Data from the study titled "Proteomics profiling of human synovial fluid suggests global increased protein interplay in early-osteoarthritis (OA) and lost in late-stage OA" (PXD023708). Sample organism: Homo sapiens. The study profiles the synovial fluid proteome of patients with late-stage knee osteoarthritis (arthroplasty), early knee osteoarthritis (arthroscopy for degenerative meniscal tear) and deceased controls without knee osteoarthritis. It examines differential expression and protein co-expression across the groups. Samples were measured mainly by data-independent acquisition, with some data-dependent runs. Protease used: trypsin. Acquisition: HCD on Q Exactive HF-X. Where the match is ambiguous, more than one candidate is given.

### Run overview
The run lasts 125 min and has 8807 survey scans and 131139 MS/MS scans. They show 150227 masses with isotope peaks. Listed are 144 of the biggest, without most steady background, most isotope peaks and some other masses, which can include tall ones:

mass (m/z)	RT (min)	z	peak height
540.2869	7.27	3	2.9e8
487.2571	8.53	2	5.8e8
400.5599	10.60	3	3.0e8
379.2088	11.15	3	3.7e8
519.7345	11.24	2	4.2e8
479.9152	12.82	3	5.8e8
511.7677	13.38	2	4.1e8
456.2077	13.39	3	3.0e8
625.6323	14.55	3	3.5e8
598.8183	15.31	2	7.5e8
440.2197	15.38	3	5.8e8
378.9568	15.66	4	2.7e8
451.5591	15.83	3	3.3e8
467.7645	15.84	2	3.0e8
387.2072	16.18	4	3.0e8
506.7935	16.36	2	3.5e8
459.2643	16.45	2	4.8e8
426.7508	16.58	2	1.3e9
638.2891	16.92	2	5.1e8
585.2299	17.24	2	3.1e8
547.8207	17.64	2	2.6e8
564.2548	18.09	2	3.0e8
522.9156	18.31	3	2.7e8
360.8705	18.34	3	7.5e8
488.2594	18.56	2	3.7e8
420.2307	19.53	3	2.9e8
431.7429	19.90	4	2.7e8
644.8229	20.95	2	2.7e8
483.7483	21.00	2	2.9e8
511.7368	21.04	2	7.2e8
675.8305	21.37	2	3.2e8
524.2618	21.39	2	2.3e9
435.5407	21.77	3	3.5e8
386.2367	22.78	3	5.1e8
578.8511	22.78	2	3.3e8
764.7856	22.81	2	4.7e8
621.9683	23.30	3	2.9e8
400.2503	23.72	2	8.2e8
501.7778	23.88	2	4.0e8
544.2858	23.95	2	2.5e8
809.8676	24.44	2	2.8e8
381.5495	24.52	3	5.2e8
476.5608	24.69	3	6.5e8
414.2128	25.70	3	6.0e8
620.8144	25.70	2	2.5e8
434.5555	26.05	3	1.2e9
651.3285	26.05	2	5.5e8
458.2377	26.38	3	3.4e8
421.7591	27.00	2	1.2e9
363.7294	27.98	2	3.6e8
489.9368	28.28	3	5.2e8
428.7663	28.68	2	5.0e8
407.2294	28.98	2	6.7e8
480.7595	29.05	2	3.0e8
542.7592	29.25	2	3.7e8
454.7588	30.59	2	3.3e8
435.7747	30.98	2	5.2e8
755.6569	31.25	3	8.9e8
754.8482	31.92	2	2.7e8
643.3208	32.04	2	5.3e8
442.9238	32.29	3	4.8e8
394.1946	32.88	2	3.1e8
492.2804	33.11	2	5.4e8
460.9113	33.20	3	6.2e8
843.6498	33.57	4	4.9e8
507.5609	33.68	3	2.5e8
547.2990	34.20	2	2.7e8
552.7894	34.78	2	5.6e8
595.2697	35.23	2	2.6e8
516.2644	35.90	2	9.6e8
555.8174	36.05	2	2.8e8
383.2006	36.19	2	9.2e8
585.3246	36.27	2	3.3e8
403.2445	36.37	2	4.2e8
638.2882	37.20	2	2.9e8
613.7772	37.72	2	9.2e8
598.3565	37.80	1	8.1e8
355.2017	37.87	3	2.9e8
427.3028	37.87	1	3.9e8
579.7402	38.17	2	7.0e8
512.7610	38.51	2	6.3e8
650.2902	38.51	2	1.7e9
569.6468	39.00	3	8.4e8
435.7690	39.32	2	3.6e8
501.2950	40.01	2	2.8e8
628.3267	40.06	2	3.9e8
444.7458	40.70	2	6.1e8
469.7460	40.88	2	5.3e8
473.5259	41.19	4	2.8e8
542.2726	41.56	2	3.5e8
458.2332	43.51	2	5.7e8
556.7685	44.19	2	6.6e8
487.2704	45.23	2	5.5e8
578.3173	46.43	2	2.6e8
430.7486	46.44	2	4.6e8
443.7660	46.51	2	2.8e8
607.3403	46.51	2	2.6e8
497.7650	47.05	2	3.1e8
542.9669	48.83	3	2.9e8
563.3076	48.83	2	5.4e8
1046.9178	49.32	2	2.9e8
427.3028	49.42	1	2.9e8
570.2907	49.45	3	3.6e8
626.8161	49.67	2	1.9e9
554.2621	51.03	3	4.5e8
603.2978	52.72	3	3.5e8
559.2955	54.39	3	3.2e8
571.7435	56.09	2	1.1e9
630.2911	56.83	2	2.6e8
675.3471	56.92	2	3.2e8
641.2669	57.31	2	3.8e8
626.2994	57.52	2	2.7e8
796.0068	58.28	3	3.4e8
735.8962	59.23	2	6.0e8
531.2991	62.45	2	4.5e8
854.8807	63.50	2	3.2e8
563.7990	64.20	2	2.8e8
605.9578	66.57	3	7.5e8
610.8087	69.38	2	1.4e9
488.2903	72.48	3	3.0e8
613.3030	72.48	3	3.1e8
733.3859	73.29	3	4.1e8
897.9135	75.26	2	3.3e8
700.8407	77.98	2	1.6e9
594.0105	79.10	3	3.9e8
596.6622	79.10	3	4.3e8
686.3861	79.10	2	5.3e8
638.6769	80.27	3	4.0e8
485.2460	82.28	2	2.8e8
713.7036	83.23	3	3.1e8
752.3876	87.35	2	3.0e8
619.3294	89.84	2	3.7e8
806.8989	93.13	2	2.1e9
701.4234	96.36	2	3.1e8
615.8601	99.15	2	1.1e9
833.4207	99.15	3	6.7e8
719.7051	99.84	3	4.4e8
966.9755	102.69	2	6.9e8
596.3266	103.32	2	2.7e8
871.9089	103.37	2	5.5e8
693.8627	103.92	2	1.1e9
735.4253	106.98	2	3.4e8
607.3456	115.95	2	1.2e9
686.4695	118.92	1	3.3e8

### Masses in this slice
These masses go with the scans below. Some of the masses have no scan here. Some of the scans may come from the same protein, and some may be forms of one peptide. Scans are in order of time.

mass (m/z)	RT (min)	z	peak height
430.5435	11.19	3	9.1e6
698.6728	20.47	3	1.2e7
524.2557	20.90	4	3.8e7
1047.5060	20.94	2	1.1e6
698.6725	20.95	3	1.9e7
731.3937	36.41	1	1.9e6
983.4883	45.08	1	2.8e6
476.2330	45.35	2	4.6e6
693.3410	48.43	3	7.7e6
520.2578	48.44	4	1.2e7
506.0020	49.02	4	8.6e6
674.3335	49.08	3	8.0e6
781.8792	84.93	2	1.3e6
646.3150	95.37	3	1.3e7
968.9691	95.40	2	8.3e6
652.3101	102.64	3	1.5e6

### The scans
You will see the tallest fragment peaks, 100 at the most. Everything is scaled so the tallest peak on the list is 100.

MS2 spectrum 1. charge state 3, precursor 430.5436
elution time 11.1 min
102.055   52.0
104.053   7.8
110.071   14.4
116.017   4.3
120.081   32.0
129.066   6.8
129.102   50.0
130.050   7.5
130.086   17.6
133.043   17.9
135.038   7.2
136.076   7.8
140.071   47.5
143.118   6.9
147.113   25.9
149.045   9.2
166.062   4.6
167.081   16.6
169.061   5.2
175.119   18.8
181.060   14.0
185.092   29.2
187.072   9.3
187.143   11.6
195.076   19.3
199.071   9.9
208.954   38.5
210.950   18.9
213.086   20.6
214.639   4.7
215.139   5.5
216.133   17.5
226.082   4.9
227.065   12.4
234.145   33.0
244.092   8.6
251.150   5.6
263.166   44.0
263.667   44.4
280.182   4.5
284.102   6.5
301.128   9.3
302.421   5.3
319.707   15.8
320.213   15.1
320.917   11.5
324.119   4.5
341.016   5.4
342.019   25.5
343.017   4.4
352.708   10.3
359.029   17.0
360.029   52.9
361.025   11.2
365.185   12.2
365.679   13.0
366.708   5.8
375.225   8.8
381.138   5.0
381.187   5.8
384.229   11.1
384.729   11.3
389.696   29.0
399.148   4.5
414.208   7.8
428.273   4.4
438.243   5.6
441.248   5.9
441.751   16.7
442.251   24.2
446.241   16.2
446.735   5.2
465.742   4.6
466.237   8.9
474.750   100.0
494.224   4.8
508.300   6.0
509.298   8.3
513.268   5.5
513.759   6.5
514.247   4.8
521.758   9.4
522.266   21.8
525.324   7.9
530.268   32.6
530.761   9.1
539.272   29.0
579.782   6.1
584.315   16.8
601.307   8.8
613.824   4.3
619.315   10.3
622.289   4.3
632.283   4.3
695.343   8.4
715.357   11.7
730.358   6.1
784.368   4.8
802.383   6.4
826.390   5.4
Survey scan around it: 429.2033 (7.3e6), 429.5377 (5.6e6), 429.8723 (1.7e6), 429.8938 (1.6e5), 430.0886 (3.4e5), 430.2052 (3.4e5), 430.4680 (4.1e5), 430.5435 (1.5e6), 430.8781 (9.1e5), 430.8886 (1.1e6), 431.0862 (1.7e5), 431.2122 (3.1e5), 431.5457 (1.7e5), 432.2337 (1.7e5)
Best candidate: ET[-18.0106]EGLRQEMSK
Match confidence: tentative
Runners-up: E[-18.0106]TEGLRQEMSK (speculative)
Protein: Apolipoprotein A-I (APOA1, P02647)
Peak labels (best match):
474.750	y8++
102.055	a1
129.102	y1-H2O
234.145	y2
530.268	y9-H2O++
185.092	a2
389.696	y6++
539.272	y9++
147.113	y1
213.086	b2
195.076	b2-H2O
130.086	y1-NH3
216.133	y2-H2O
446.241	y7++
365.185	y3
530.761	y9-NH3++
466.237	y8-NH3++
104.053	immonium M
414.208	internal RQE
381.187	y6-NH3++
381.138	b4-H2O
494.224	y4
465.742	y8-H2O++
399.148	b4
324.119	b3-H2O
622.289	y5

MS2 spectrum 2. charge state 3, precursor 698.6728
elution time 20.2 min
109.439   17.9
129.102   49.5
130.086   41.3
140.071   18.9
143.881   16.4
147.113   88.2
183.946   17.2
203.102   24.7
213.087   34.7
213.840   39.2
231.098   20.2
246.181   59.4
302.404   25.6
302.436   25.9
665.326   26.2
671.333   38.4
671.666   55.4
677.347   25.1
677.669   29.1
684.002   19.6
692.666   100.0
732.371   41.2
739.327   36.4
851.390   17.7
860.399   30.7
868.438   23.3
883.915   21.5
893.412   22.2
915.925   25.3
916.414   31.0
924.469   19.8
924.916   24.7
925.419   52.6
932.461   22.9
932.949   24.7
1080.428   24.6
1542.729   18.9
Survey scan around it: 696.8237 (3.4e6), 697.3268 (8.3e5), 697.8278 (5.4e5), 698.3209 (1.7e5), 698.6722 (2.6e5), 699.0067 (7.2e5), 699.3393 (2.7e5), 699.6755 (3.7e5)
Best candidate: ETEGLRQEM[+15.9949]SK[+57.0215]DLEEVK
Match confidence: speculative
Protein: Apolipoprotein A-I (APOA1, P02647), if the peptide is right
Peak labels:
692.666	precursor-H2O+++
147.113	y1
246.181	y2
925.419	b15++ 13C
129.102	y1-H2O
130.086	y1-NH3
732.371	y6
739.327	b12++
213.087	b2-H2O
916.414	b15-NH3++
860.399	b14++
924.916	b15++
203.102	a2
932.461	y15++
231.098	b2
851.390	b14-H2O++

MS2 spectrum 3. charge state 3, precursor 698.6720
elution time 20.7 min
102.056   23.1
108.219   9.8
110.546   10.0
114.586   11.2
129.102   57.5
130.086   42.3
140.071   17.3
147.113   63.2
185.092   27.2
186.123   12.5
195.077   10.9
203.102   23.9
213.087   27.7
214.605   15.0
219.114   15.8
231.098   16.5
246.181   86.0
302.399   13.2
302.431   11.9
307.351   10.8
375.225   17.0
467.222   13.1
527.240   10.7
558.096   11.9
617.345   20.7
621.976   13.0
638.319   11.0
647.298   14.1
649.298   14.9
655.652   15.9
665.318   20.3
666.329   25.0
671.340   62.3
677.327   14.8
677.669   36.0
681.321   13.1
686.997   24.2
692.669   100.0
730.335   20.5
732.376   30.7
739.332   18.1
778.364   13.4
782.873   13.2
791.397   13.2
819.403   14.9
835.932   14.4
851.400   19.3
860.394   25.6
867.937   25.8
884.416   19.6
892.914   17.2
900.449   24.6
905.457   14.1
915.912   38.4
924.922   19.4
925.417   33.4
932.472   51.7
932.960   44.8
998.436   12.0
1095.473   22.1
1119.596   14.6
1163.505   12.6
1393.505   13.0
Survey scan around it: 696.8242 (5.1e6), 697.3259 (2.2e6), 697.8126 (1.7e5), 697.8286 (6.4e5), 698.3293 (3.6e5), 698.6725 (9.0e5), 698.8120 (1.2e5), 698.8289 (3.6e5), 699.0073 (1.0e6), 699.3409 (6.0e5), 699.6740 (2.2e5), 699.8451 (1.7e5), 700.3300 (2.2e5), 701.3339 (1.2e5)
Best candidate: ETEGLRQEM[+15.9949]SK[+57.0215]DLEEVK
Match confidence: fair
Runners-up: ETEGLRQE[+57.0215]M[+15.9949]SKDLEEVK (speculative)
Protein: Apolipoprotein A-I (APOA1, P02647), if the peptide is right
Peak labels (best match):
692.669	precursor-H2O+++
246.181	y2
147.113	y1
129.102	y1-H2O
130.086	y1-NH3
915.912	b15-H2O++
925.417	b15++ 13C
732.376	y6
213.087	b2-H2O
867.937	y14++
860.394	b14++
203.102	a2
102.056	a1
617.345	y5
730.335	b12-H2O++
924.922	b15++
851.400	b14-H2O++
739.332	b12++
375.225	y3
231.098	b2
655.652	y16+++
835.932	y14-CH4SO++
621.976	y15+++

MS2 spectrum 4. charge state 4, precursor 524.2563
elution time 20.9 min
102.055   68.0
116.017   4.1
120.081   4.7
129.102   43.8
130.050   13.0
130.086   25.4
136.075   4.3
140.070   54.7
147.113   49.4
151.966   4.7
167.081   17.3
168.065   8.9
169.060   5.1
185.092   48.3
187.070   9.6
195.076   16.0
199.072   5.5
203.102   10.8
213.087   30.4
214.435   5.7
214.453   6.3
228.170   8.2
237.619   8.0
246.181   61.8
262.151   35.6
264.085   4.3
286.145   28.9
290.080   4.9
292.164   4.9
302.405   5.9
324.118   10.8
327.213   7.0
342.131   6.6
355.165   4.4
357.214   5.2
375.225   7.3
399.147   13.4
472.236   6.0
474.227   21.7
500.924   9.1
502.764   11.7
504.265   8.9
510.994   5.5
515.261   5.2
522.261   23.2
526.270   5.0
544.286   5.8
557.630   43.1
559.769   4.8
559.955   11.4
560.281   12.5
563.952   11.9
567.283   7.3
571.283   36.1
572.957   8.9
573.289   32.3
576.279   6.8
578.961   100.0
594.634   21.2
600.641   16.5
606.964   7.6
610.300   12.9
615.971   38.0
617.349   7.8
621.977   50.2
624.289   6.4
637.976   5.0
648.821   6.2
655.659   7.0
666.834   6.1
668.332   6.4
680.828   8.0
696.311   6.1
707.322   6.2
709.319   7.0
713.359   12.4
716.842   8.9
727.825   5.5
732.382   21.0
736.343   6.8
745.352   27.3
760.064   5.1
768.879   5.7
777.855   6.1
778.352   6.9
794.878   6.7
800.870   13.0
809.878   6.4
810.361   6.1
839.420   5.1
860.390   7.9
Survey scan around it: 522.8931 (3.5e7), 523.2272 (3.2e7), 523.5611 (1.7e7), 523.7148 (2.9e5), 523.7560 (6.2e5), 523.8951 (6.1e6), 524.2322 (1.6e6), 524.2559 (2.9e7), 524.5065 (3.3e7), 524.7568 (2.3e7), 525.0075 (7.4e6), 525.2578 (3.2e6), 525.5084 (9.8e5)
Best candidate: ETEGLRQEM[+15.9949]SK[+57.0215]DLEEVK
Match confidence: fair
Protein: Apolipoprotein A-I (APOA1, P02647), if the peptide is right
Peak labels:
578.961	y14+++
102.055	a1
246.181	y2
621.977	y15+++
147.113	y1
129.102	y1-H2O
213.087	b2-H2O
130.086	y1-NH3
522.261	y12+++
732.382	y6
399.147	b4-H2O
502.764	y8++
559.955	y13+++
203.102	a2
187.070	internal EG
504.265	y4
228.170	y2-H2O
860.390	b14++
617.349	y5
375.225	y3
567.283	y9-H2O++
655.659	y16+++
327.213	internal GLR
576.279	y9++
342.131	b3-H2O
668.332	b6-H2O
696.311	y11-NH3++
472.236	b8++
544.286	y9-CH4SO++
357.214	y3-H2O
169.060	internal EG-H2O
839.420	y13++

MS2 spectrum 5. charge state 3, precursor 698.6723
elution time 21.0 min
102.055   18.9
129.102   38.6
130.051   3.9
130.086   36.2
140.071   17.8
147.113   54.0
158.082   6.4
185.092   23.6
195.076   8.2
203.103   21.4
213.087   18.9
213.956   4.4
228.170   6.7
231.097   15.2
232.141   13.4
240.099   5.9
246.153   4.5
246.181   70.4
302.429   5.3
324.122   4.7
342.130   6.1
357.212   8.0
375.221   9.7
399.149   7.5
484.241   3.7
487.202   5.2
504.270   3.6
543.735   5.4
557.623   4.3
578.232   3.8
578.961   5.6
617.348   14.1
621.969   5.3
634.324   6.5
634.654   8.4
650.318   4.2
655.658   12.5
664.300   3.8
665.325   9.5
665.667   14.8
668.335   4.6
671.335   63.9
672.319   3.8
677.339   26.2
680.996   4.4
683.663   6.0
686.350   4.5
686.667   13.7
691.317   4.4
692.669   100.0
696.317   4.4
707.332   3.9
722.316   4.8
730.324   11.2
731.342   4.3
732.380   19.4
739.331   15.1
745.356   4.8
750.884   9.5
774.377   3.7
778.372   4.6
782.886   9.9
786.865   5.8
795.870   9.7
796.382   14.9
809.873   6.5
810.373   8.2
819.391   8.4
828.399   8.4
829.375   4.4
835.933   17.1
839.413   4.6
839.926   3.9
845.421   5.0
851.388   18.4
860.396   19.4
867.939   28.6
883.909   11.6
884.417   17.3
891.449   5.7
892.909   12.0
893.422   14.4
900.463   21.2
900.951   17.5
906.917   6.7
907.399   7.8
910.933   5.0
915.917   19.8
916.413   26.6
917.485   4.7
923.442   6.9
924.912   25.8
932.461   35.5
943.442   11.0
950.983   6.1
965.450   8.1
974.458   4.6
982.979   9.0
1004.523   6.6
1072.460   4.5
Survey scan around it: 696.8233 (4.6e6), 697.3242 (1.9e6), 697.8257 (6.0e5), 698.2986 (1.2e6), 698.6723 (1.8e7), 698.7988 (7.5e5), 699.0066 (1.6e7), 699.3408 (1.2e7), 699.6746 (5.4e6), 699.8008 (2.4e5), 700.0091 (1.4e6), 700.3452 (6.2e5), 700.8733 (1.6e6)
Best candidate: ETEGLRQEM[+15.9949]SK[+57.0215]DLEEVK
Match confidence: good
Protein: Apolipoprotein A-I (APOA1, P02647)
Peak labels:
692.669	precursor-H2O+++
246.181	y2
147.113	y1
129.102	y1-H2O
130.086	y1-NH3
932.461	y15++
867.939	y14++
916.413	b15-NH3++
677.339	precursor-CH4SO+++
924.912	b15++
203.103	a2
900.463	y7-NH3
915.917	b15-H2O++
732.380	y6
860.396	b14++
102.055	a1
213.087	b2-H2O
851.388	b14-H2O++
835.933	y14-CH4SO++
231.097	b2
739.331	b12++
796.382	b7-H2O
617.348	y5
655.658	y16+++
730.324	b12-H2O++
943.442	b8
782.886	y12++
795.870	b13++
375.221	y3
750.884	y12-CH4SO++
982.979	y16++
965.450	b16-H2O++
357.212	y3-H2O
399.149	b4-H2O
923.442	y15-H2O++
228.170	y2-H2O
1004.523	y8
950.983	y16-CH4SO++
342.130	b3-H2O
786.865	b13-H2O++
578.961	y14+++
487.202	internal DLEE
917.485	y7
839.413	y13++
668.335	b6-H2O
974.458	b16++
686.350	b6
1072.460	b9-H2O
696.317	y11-NH3++
774.377	y12-NH3++
504.270	y4

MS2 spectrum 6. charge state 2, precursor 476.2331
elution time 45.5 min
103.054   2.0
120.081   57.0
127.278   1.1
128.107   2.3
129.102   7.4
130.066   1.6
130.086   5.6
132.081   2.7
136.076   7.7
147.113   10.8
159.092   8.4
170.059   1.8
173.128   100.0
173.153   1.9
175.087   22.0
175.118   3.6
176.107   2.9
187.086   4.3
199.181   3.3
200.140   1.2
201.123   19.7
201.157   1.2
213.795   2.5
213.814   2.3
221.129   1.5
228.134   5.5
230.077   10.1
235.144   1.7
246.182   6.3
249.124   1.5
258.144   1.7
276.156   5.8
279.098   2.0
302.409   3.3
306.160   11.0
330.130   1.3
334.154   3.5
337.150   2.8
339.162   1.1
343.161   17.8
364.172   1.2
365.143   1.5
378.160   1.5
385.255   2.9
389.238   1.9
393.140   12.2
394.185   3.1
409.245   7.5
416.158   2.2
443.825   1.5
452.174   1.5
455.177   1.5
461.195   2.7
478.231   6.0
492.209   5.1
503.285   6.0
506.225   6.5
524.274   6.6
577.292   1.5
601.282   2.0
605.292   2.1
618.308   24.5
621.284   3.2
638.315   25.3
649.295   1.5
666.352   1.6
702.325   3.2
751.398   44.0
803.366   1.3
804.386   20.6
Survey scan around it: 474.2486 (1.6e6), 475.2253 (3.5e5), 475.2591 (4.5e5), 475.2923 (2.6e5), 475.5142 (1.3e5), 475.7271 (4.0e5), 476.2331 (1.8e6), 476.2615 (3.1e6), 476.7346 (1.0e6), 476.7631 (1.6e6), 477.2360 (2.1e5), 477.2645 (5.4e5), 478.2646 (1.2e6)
Best candidate: FWDNLEK
Match confidence: firm
Protein: Apolipoprotein A-I (APOA1, P02647)
Peak labels:
120.081	immonium F
618.308	y5
804.386	y6
343.161	internal DNL
306.160	a2
147.113	y1
159.092	immonium W
129.102	y1-H2O
503.285	y4
276.156	y2
130.086	y1-NH3
334.154	b2
394.185	y6-NH3++
416.158	internal WDN
601.282	y5-NH3
389.238	y3
258.144	y2-H2O

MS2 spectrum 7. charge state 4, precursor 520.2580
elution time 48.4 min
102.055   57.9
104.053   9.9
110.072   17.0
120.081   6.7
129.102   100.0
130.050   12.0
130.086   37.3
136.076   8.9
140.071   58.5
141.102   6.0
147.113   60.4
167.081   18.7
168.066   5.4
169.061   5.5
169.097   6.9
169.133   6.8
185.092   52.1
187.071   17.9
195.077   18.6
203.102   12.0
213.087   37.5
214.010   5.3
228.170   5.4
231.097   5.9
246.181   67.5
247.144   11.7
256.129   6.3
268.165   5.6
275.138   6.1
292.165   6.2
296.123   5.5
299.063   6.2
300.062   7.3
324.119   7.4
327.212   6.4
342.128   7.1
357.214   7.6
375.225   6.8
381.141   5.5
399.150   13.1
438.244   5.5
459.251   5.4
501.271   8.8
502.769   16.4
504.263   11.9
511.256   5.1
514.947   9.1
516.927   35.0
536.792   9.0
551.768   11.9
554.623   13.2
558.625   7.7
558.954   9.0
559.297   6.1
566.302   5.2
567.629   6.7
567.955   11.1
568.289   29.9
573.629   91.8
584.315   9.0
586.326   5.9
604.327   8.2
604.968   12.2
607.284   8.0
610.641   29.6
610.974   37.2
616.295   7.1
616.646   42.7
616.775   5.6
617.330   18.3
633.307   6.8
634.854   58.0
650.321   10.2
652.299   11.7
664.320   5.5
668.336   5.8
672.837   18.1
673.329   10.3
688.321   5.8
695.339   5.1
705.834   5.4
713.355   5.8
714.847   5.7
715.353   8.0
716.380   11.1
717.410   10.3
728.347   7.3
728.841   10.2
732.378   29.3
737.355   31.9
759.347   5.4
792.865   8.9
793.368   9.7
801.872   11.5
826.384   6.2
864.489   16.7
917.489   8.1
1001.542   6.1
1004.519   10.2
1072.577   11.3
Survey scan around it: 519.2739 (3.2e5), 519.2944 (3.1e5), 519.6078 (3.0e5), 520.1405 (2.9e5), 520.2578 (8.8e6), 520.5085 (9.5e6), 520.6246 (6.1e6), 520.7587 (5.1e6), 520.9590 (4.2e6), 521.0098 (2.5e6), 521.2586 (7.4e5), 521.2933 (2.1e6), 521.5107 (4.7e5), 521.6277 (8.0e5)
Compared with scan 5, this peptide measures about 15.99 Da lighter. Shared peaks include scan 5's b2, y1, y2, y3, y4, y6, y7 and y8. Shifted by that mass, divided by the ion's charge: scan 5's y14+++ to 573.629, y16+++ to 650.321.
Best candidate: ETEGLRQEMSK[+57.0215]DLEEVK
Match confidence: good
Protein: Apolipoprotein A-I (APOA1, P02647)
Peak labels:
129.102	y1-H2O
573.629	y14+++
246.181	y2
147.113	y1
102.055	a1
616.646	y15+++
213.087	b2-H2O
130.086	y1-NH3
516.927	y12+++
568.289	y9++
732.378	y6
187.071	internal EG
502.769	y8++
554.623	y13+++
399.150	b4-H2O
203.102	a2
504.263	y4
1004.519	y8
650.321	y16+++
104.053	immonium M
917.489	y7
715.353	y6-NH3
357.214	y3-H2O
342.128	b3-H2O
375.225	y3
327.212	internal GLR
231.097	b2
668.336	b6-H2O
688.321	y11-NH3++
169.061	internal EG-H2O
459.251	y7++
228.170	y2-H2O

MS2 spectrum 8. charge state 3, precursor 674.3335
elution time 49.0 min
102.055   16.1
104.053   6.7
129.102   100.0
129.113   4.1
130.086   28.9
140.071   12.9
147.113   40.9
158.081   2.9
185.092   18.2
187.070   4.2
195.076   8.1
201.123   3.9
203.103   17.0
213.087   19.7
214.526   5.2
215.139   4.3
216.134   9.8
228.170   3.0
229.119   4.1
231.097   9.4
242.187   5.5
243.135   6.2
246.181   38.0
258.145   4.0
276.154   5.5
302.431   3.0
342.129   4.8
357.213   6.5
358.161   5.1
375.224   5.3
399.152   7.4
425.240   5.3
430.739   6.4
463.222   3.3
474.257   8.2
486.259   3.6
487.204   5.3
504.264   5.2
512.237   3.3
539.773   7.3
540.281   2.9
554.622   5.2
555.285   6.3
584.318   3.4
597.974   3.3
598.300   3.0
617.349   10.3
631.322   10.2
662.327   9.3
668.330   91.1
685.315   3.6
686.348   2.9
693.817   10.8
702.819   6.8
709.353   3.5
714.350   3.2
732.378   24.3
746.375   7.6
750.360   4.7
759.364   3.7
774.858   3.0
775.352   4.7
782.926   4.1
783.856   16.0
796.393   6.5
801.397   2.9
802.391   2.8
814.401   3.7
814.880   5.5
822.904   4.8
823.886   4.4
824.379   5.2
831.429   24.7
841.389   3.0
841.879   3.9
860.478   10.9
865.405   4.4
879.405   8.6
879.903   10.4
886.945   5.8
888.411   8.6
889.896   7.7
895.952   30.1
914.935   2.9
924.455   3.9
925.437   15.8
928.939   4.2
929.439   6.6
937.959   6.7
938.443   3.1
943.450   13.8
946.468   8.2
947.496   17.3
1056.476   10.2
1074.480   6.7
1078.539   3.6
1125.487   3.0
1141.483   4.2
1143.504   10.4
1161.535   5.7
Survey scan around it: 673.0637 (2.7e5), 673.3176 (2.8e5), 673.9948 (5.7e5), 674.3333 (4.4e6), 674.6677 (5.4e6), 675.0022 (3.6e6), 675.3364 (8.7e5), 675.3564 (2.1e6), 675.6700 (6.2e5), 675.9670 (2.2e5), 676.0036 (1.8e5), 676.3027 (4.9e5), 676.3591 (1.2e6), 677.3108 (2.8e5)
Compared with scan 7, the neutral mass is about 57.02 Da lighter. Shared peaks include that scan's b2, y1, y2, y3, y4 and y6. Shifted by that mass, divided by the ion's charge: that scan's y7 to 860.478, y7++ to 430.739, y8 to 947.496, y8++ to 474.257, y9++ to 539.773.
Best candidate: ETEGLRQEMSKDLEEVK
Match confidence: firm
Protein: Apolipoprotein A-I (APOA1, P02647)
Peak labels:
129.102	y1-H2O
668.330	y11++
147.113	y1
246.181	y2
895.952	y15++
130.086	y1-NH3
831.429	y14++
732.378	y6
213.087	b2-H2O
947.496	y8
203.103	a2
102.055	a1
925.437	b8-H2O
943.450	b8
860.478	y7
693.817	b12-H2O++
879.903	b15-NH3++
1143.504	b10-H2O
617.349	y5
1056.476	b9-H2O
631.322	y16+++
216.134	internal SK
231.097	b2
888.411	b15++
879.405	b15-H2O++
946.468	y16++
474.257	y8++
746.375	y12++
399.152	b4-H2O
539.773	y9++
702.819	b12++
1074.480	b9
104.053	immonium M
937.959	b16++
929.439	b16-NH3++
357.213	y3-H2O
796.393	b7-H2O
430.739	y7++
243.135	internal LE
886.945	y15-H2O++
1161.535	b10
814.880	b14-H2O++
375.224	y3
487.204	internal DLEE
504.264	y4
554.622	y14+++
358.161	internal DLE
342.129	b3-H2O
822.904	y14-NH3++
750.360	b13-H2O++
823.886	b14++
215.139	internal LE-CO
187.070	internal EG
928.939	b16-H2O++
229.119	internal DL
129.113	immonium R
201.123	internal DL-CO
814.401	b7
759.364	b13++
486.259	y4-H2O
1078.539	y9
512.237	b5-H2O
463.222	b8-H2O++
228.170	y2-H2O
686.348	b6

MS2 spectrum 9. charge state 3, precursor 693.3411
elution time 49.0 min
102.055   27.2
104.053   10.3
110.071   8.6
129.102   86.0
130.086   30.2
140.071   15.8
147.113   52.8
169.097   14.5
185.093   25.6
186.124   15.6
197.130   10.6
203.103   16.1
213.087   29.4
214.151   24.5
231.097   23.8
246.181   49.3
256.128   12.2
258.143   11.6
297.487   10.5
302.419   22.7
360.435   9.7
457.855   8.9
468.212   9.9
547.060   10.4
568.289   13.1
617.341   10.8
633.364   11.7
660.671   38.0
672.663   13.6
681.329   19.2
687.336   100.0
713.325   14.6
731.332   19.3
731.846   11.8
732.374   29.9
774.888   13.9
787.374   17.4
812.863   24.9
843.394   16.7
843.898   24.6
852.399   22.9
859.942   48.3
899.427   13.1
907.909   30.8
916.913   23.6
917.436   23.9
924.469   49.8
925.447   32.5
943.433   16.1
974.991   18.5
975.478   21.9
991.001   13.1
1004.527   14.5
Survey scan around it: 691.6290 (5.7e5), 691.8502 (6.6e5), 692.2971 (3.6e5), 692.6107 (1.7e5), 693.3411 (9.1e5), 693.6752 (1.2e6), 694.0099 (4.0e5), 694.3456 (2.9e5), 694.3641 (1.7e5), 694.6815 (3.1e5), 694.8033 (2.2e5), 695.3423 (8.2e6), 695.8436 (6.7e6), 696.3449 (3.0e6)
Same neutral mass as scan 7, at another charge. The peaks in common include scan 7's b2, y1, y2, y6, y8 and y9++.
Best candidate: ETEGLRQEMSK[+57.0215]DLEEVK
Match confidence: fair
Protein: Apolipoprotein A-I (APOA1, P02647), if the peptide is right
Peak labels:
687.336	precursor-H2O+++
129.102	y1-H2O
147.113	y1
924.469	y15++
246.181	y2
859.942	y14++
925.447	b8-H2O
907.909	b15-H2O++
130.086	y1-NH3
732.374	y6
213.087	b2-H2O
102.055	a1
843.898	b14-NH3++
231.097	b2
916.913	b15++
852.399	b14++
731.332	b12++
974.991	y16++
843.394	b14-H2O++
203.103	a2
943.433	b8
1004.527	y8
774.888	y12++
568.289	y9++
617.341	y5
104.053	immonium M

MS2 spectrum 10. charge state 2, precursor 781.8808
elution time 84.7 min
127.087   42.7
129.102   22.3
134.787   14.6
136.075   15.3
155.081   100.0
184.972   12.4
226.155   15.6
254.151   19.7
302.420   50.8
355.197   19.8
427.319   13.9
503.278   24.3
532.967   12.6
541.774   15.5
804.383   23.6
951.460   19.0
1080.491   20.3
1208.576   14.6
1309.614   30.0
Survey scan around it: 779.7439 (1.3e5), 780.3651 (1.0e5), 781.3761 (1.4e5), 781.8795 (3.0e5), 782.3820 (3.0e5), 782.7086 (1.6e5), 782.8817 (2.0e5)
Best candidate: GPVTQEFWDNLEK
Match confidence: firm
Protein: Apolipoprotein A-I (APOA1, P02647)
Peak labels:
155.081	b2
127.087	a2
1309.614	y10
503.278	y4
804.383	y6
129.102	y1-H2O
1080.491	y8
355.197	b4
254.151	b3
951.460	y7
226.155	a3
1208.576	y9

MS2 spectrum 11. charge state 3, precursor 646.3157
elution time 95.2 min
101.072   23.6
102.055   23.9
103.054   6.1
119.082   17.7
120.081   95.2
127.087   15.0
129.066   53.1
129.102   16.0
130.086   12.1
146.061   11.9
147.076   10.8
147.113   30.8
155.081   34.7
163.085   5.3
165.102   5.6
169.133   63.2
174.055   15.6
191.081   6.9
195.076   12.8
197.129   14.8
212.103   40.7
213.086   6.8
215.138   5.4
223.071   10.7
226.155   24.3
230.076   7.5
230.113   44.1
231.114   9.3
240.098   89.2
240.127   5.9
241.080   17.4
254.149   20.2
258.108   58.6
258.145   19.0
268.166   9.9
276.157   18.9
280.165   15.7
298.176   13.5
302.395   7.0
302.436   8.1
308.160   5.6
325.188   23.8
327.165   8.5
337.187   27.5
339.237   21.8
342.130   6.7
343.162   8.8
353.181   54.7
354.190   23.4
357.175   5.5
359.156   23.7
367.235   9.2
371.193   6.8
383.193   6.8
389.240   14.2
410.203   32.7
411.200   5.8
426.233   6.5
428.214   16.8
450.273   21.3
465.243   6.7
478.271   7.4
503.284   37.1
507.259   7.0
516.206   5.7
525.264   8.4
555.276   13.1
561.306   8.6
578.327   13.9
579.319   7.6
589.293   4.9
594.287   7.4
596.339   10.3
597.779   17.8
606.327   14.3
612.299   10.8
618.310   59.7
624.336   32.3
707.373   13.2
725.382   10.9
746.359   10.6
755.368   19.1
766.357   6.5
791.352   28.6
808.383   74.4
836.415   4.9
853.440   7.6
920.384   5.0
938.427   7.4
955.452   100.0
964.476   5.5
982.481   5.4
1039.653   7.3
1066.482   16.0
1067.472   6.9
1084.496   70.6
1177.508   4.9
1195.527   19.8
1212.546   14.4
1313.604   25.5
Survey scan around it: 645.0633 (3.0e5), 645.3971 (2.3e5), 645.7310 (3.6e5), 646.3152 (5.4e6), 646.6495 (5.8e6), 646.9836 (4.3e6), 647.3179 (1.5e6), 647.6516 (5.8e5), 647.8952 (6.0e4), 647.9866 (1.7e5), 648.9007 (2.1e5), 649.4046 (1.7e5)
Relative to scan 6, the neutral mass is about 985.47 Da heavier. Recurring here: scan 6's y1, y2, y3, y4 and y5.
Best candidate: EQLGPVTQEFW[+3.9949]DNLEK
Match confidence: good
Protein: Apolipoprotein A-I (APOA1, P02647)
Peak labels:
955.452	y7
120.081	immonium F
240.098	b2-H2O
808.383	y6
1084.496	y8
169.133	internal PV-CO
618.310	y5
258.108	b2
353.181	b3-H2O
230.113	a2
503.284	y4
155.081	internal GP
410.203	b4-H2O
624.336	b6
147.113	y1
791.352	y6-NH3
1313.604	y10
102.055	a1
359.156	internal TQE
101.072	immonium Q
254.149	internal GPV
1195.527	y9-NH3
755.368	y12++
258.145	y2-H2O
276.157	y2
597.779	y9-H2O++
241.080	b2-NH3
428.214	b4
1066.482	y8-H2O
129.102	y1-H2O
280.165	internal PVT-H2O
127.087	internal GP-CO
197.129	internal PV
1212.546	y9
606.327	b6-H2O
389.240	y3
298.176	internal PVT
707.373	b7-H2O
555.276	internal PVTQE
130.086	y1-NH3
725.382	b7
746.359	y12-H2O++
596.339	a6
268.166	internal LGP
367.235	internal LGPV
343.162	internal DNL
525.264	b5
853.440	b8
230.076	internal DN
938.427	y7-NH3
507.259	b5-H2O
1067.472	y8-NH3
371.193	b3
426.233	internal PVTQ
357.175	internal NLE
964.476	b9-H2O
982.481	b9
836.415	b8-NH3

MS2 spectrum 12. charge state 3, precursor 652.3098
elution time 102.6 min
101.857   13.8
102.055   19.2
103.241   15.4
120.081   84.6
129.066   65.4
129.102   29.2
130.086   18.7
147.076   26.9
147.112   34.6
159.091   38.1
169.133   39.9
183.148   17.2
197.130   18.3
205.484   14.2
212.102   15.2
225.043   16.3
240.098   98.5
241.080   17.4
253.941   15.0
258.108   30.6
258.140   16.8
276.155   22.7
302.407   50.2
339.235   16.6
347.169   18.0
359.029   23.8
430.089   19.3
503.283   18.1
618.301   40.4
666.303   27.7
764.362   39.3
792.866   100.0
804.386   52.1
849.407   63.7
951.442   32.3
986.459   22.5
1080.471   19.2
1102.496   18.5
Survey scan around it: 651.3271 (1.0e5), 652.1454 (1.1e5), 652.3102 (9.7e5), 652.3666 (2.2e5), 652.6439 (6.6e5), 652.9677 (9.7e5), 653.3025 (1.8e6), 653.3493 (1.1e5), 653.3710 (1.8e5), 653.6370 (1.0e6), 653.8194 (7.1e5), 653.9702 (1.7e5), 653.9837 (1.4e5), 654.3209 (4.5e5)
Against scan 11, this peptide measures about 17.98 Da heavier. Shared peaks include that scan's b2, y1, y2, y4 and y5. Shifted by that mass, divided by the ion's charge: that scan's y8 to 1102.496, y12++ to 764.362.
Best candidate: EQLGPVTQEFWDNLEK + a sodium ion in place of a proton (+21.982 Da) (site open)
Match confidence: good
Protein: Apolipoprotein A-I (APOA1, P02647)
Peak labels:
792.866	y13++
240.098	b2-H2O
120.081	immonium F
849.407	y14++
804.386	y6
618.301	y5
169.133	internal PV-CO
764.362	y12++
159.091	immonium W
147.112	y1
951.442	y7
258.108	b2
129.102	y1-H2O
666.303	y10++
276.155	y2
986.459	b9-H2O
102.055	a1
130.086	y1-NH3
1102.496	y8
197.130	internal PV
503.283	y4
241.080	b2-NH3
258.140	y2-H2O

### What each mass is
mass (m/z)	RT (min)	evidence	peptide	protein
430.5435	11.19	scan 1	ET[-18.0106]EGLRQEMSK (site uncertain)	APOA1
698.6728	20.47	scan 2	ETEGLRQEM[+15.9949]SK[+57.0215]DLEEVK (only a guess)	APOA1, if the peptide is right
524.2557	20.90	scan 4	ETEGLRQEM[+15.9949]SK[+57.0215]DLEEVK (uncertain)	APOA1, if the peptide is right
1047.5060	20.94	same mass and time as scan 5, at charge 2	ETEGLRQEM[+15.9949]SK[+57.0215]DLEEVK	APOA1
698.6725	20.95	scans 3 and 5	ETEGLRQEM[+15.9949]SK[+57.0215]DLEEVK	APOA1
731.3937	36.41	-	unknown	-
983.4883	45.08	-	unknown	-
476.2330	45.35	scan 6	FWDNLEK	APOA1
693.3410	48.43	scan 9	ETEGLRQEMSK[+57.0215]DLEEVK (uncertain)	APOA1, if the peptide is right
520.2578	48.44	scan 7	ETEGLRQEMSK[+57.0215]DLEEVK	APOA1
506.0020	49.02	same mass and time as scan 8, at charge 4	ETEGLRQEMSKDLEEVK	APOA1
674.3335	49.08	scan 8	ETEGLRQEMSKDLEEVK	APOA1
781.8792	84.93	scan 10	GPVTQEFWDNLEK	APOA1
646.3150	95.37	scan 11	EQLGPVTQEFW[+3.9949]DNLEK	APOA1
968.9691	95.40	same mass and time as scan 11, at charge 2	EQLGPVTQEFW[+3.9949]DNLEK	APOA1
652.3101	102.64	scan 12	EQLGPVTQEFWDNLEK + a sodium ion in place of a proton (+21.982 Da) (site open)	APOA1

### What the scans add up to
- Scans 1, 5, 6, 7, 8, 10, 11 and 12: 5 peptides of Apolipoprotein A-I (APOA1, P02647). These scans cover residues 86-118 of its 267 residues. Scans 2, 3, 4 and 9 may belong here too.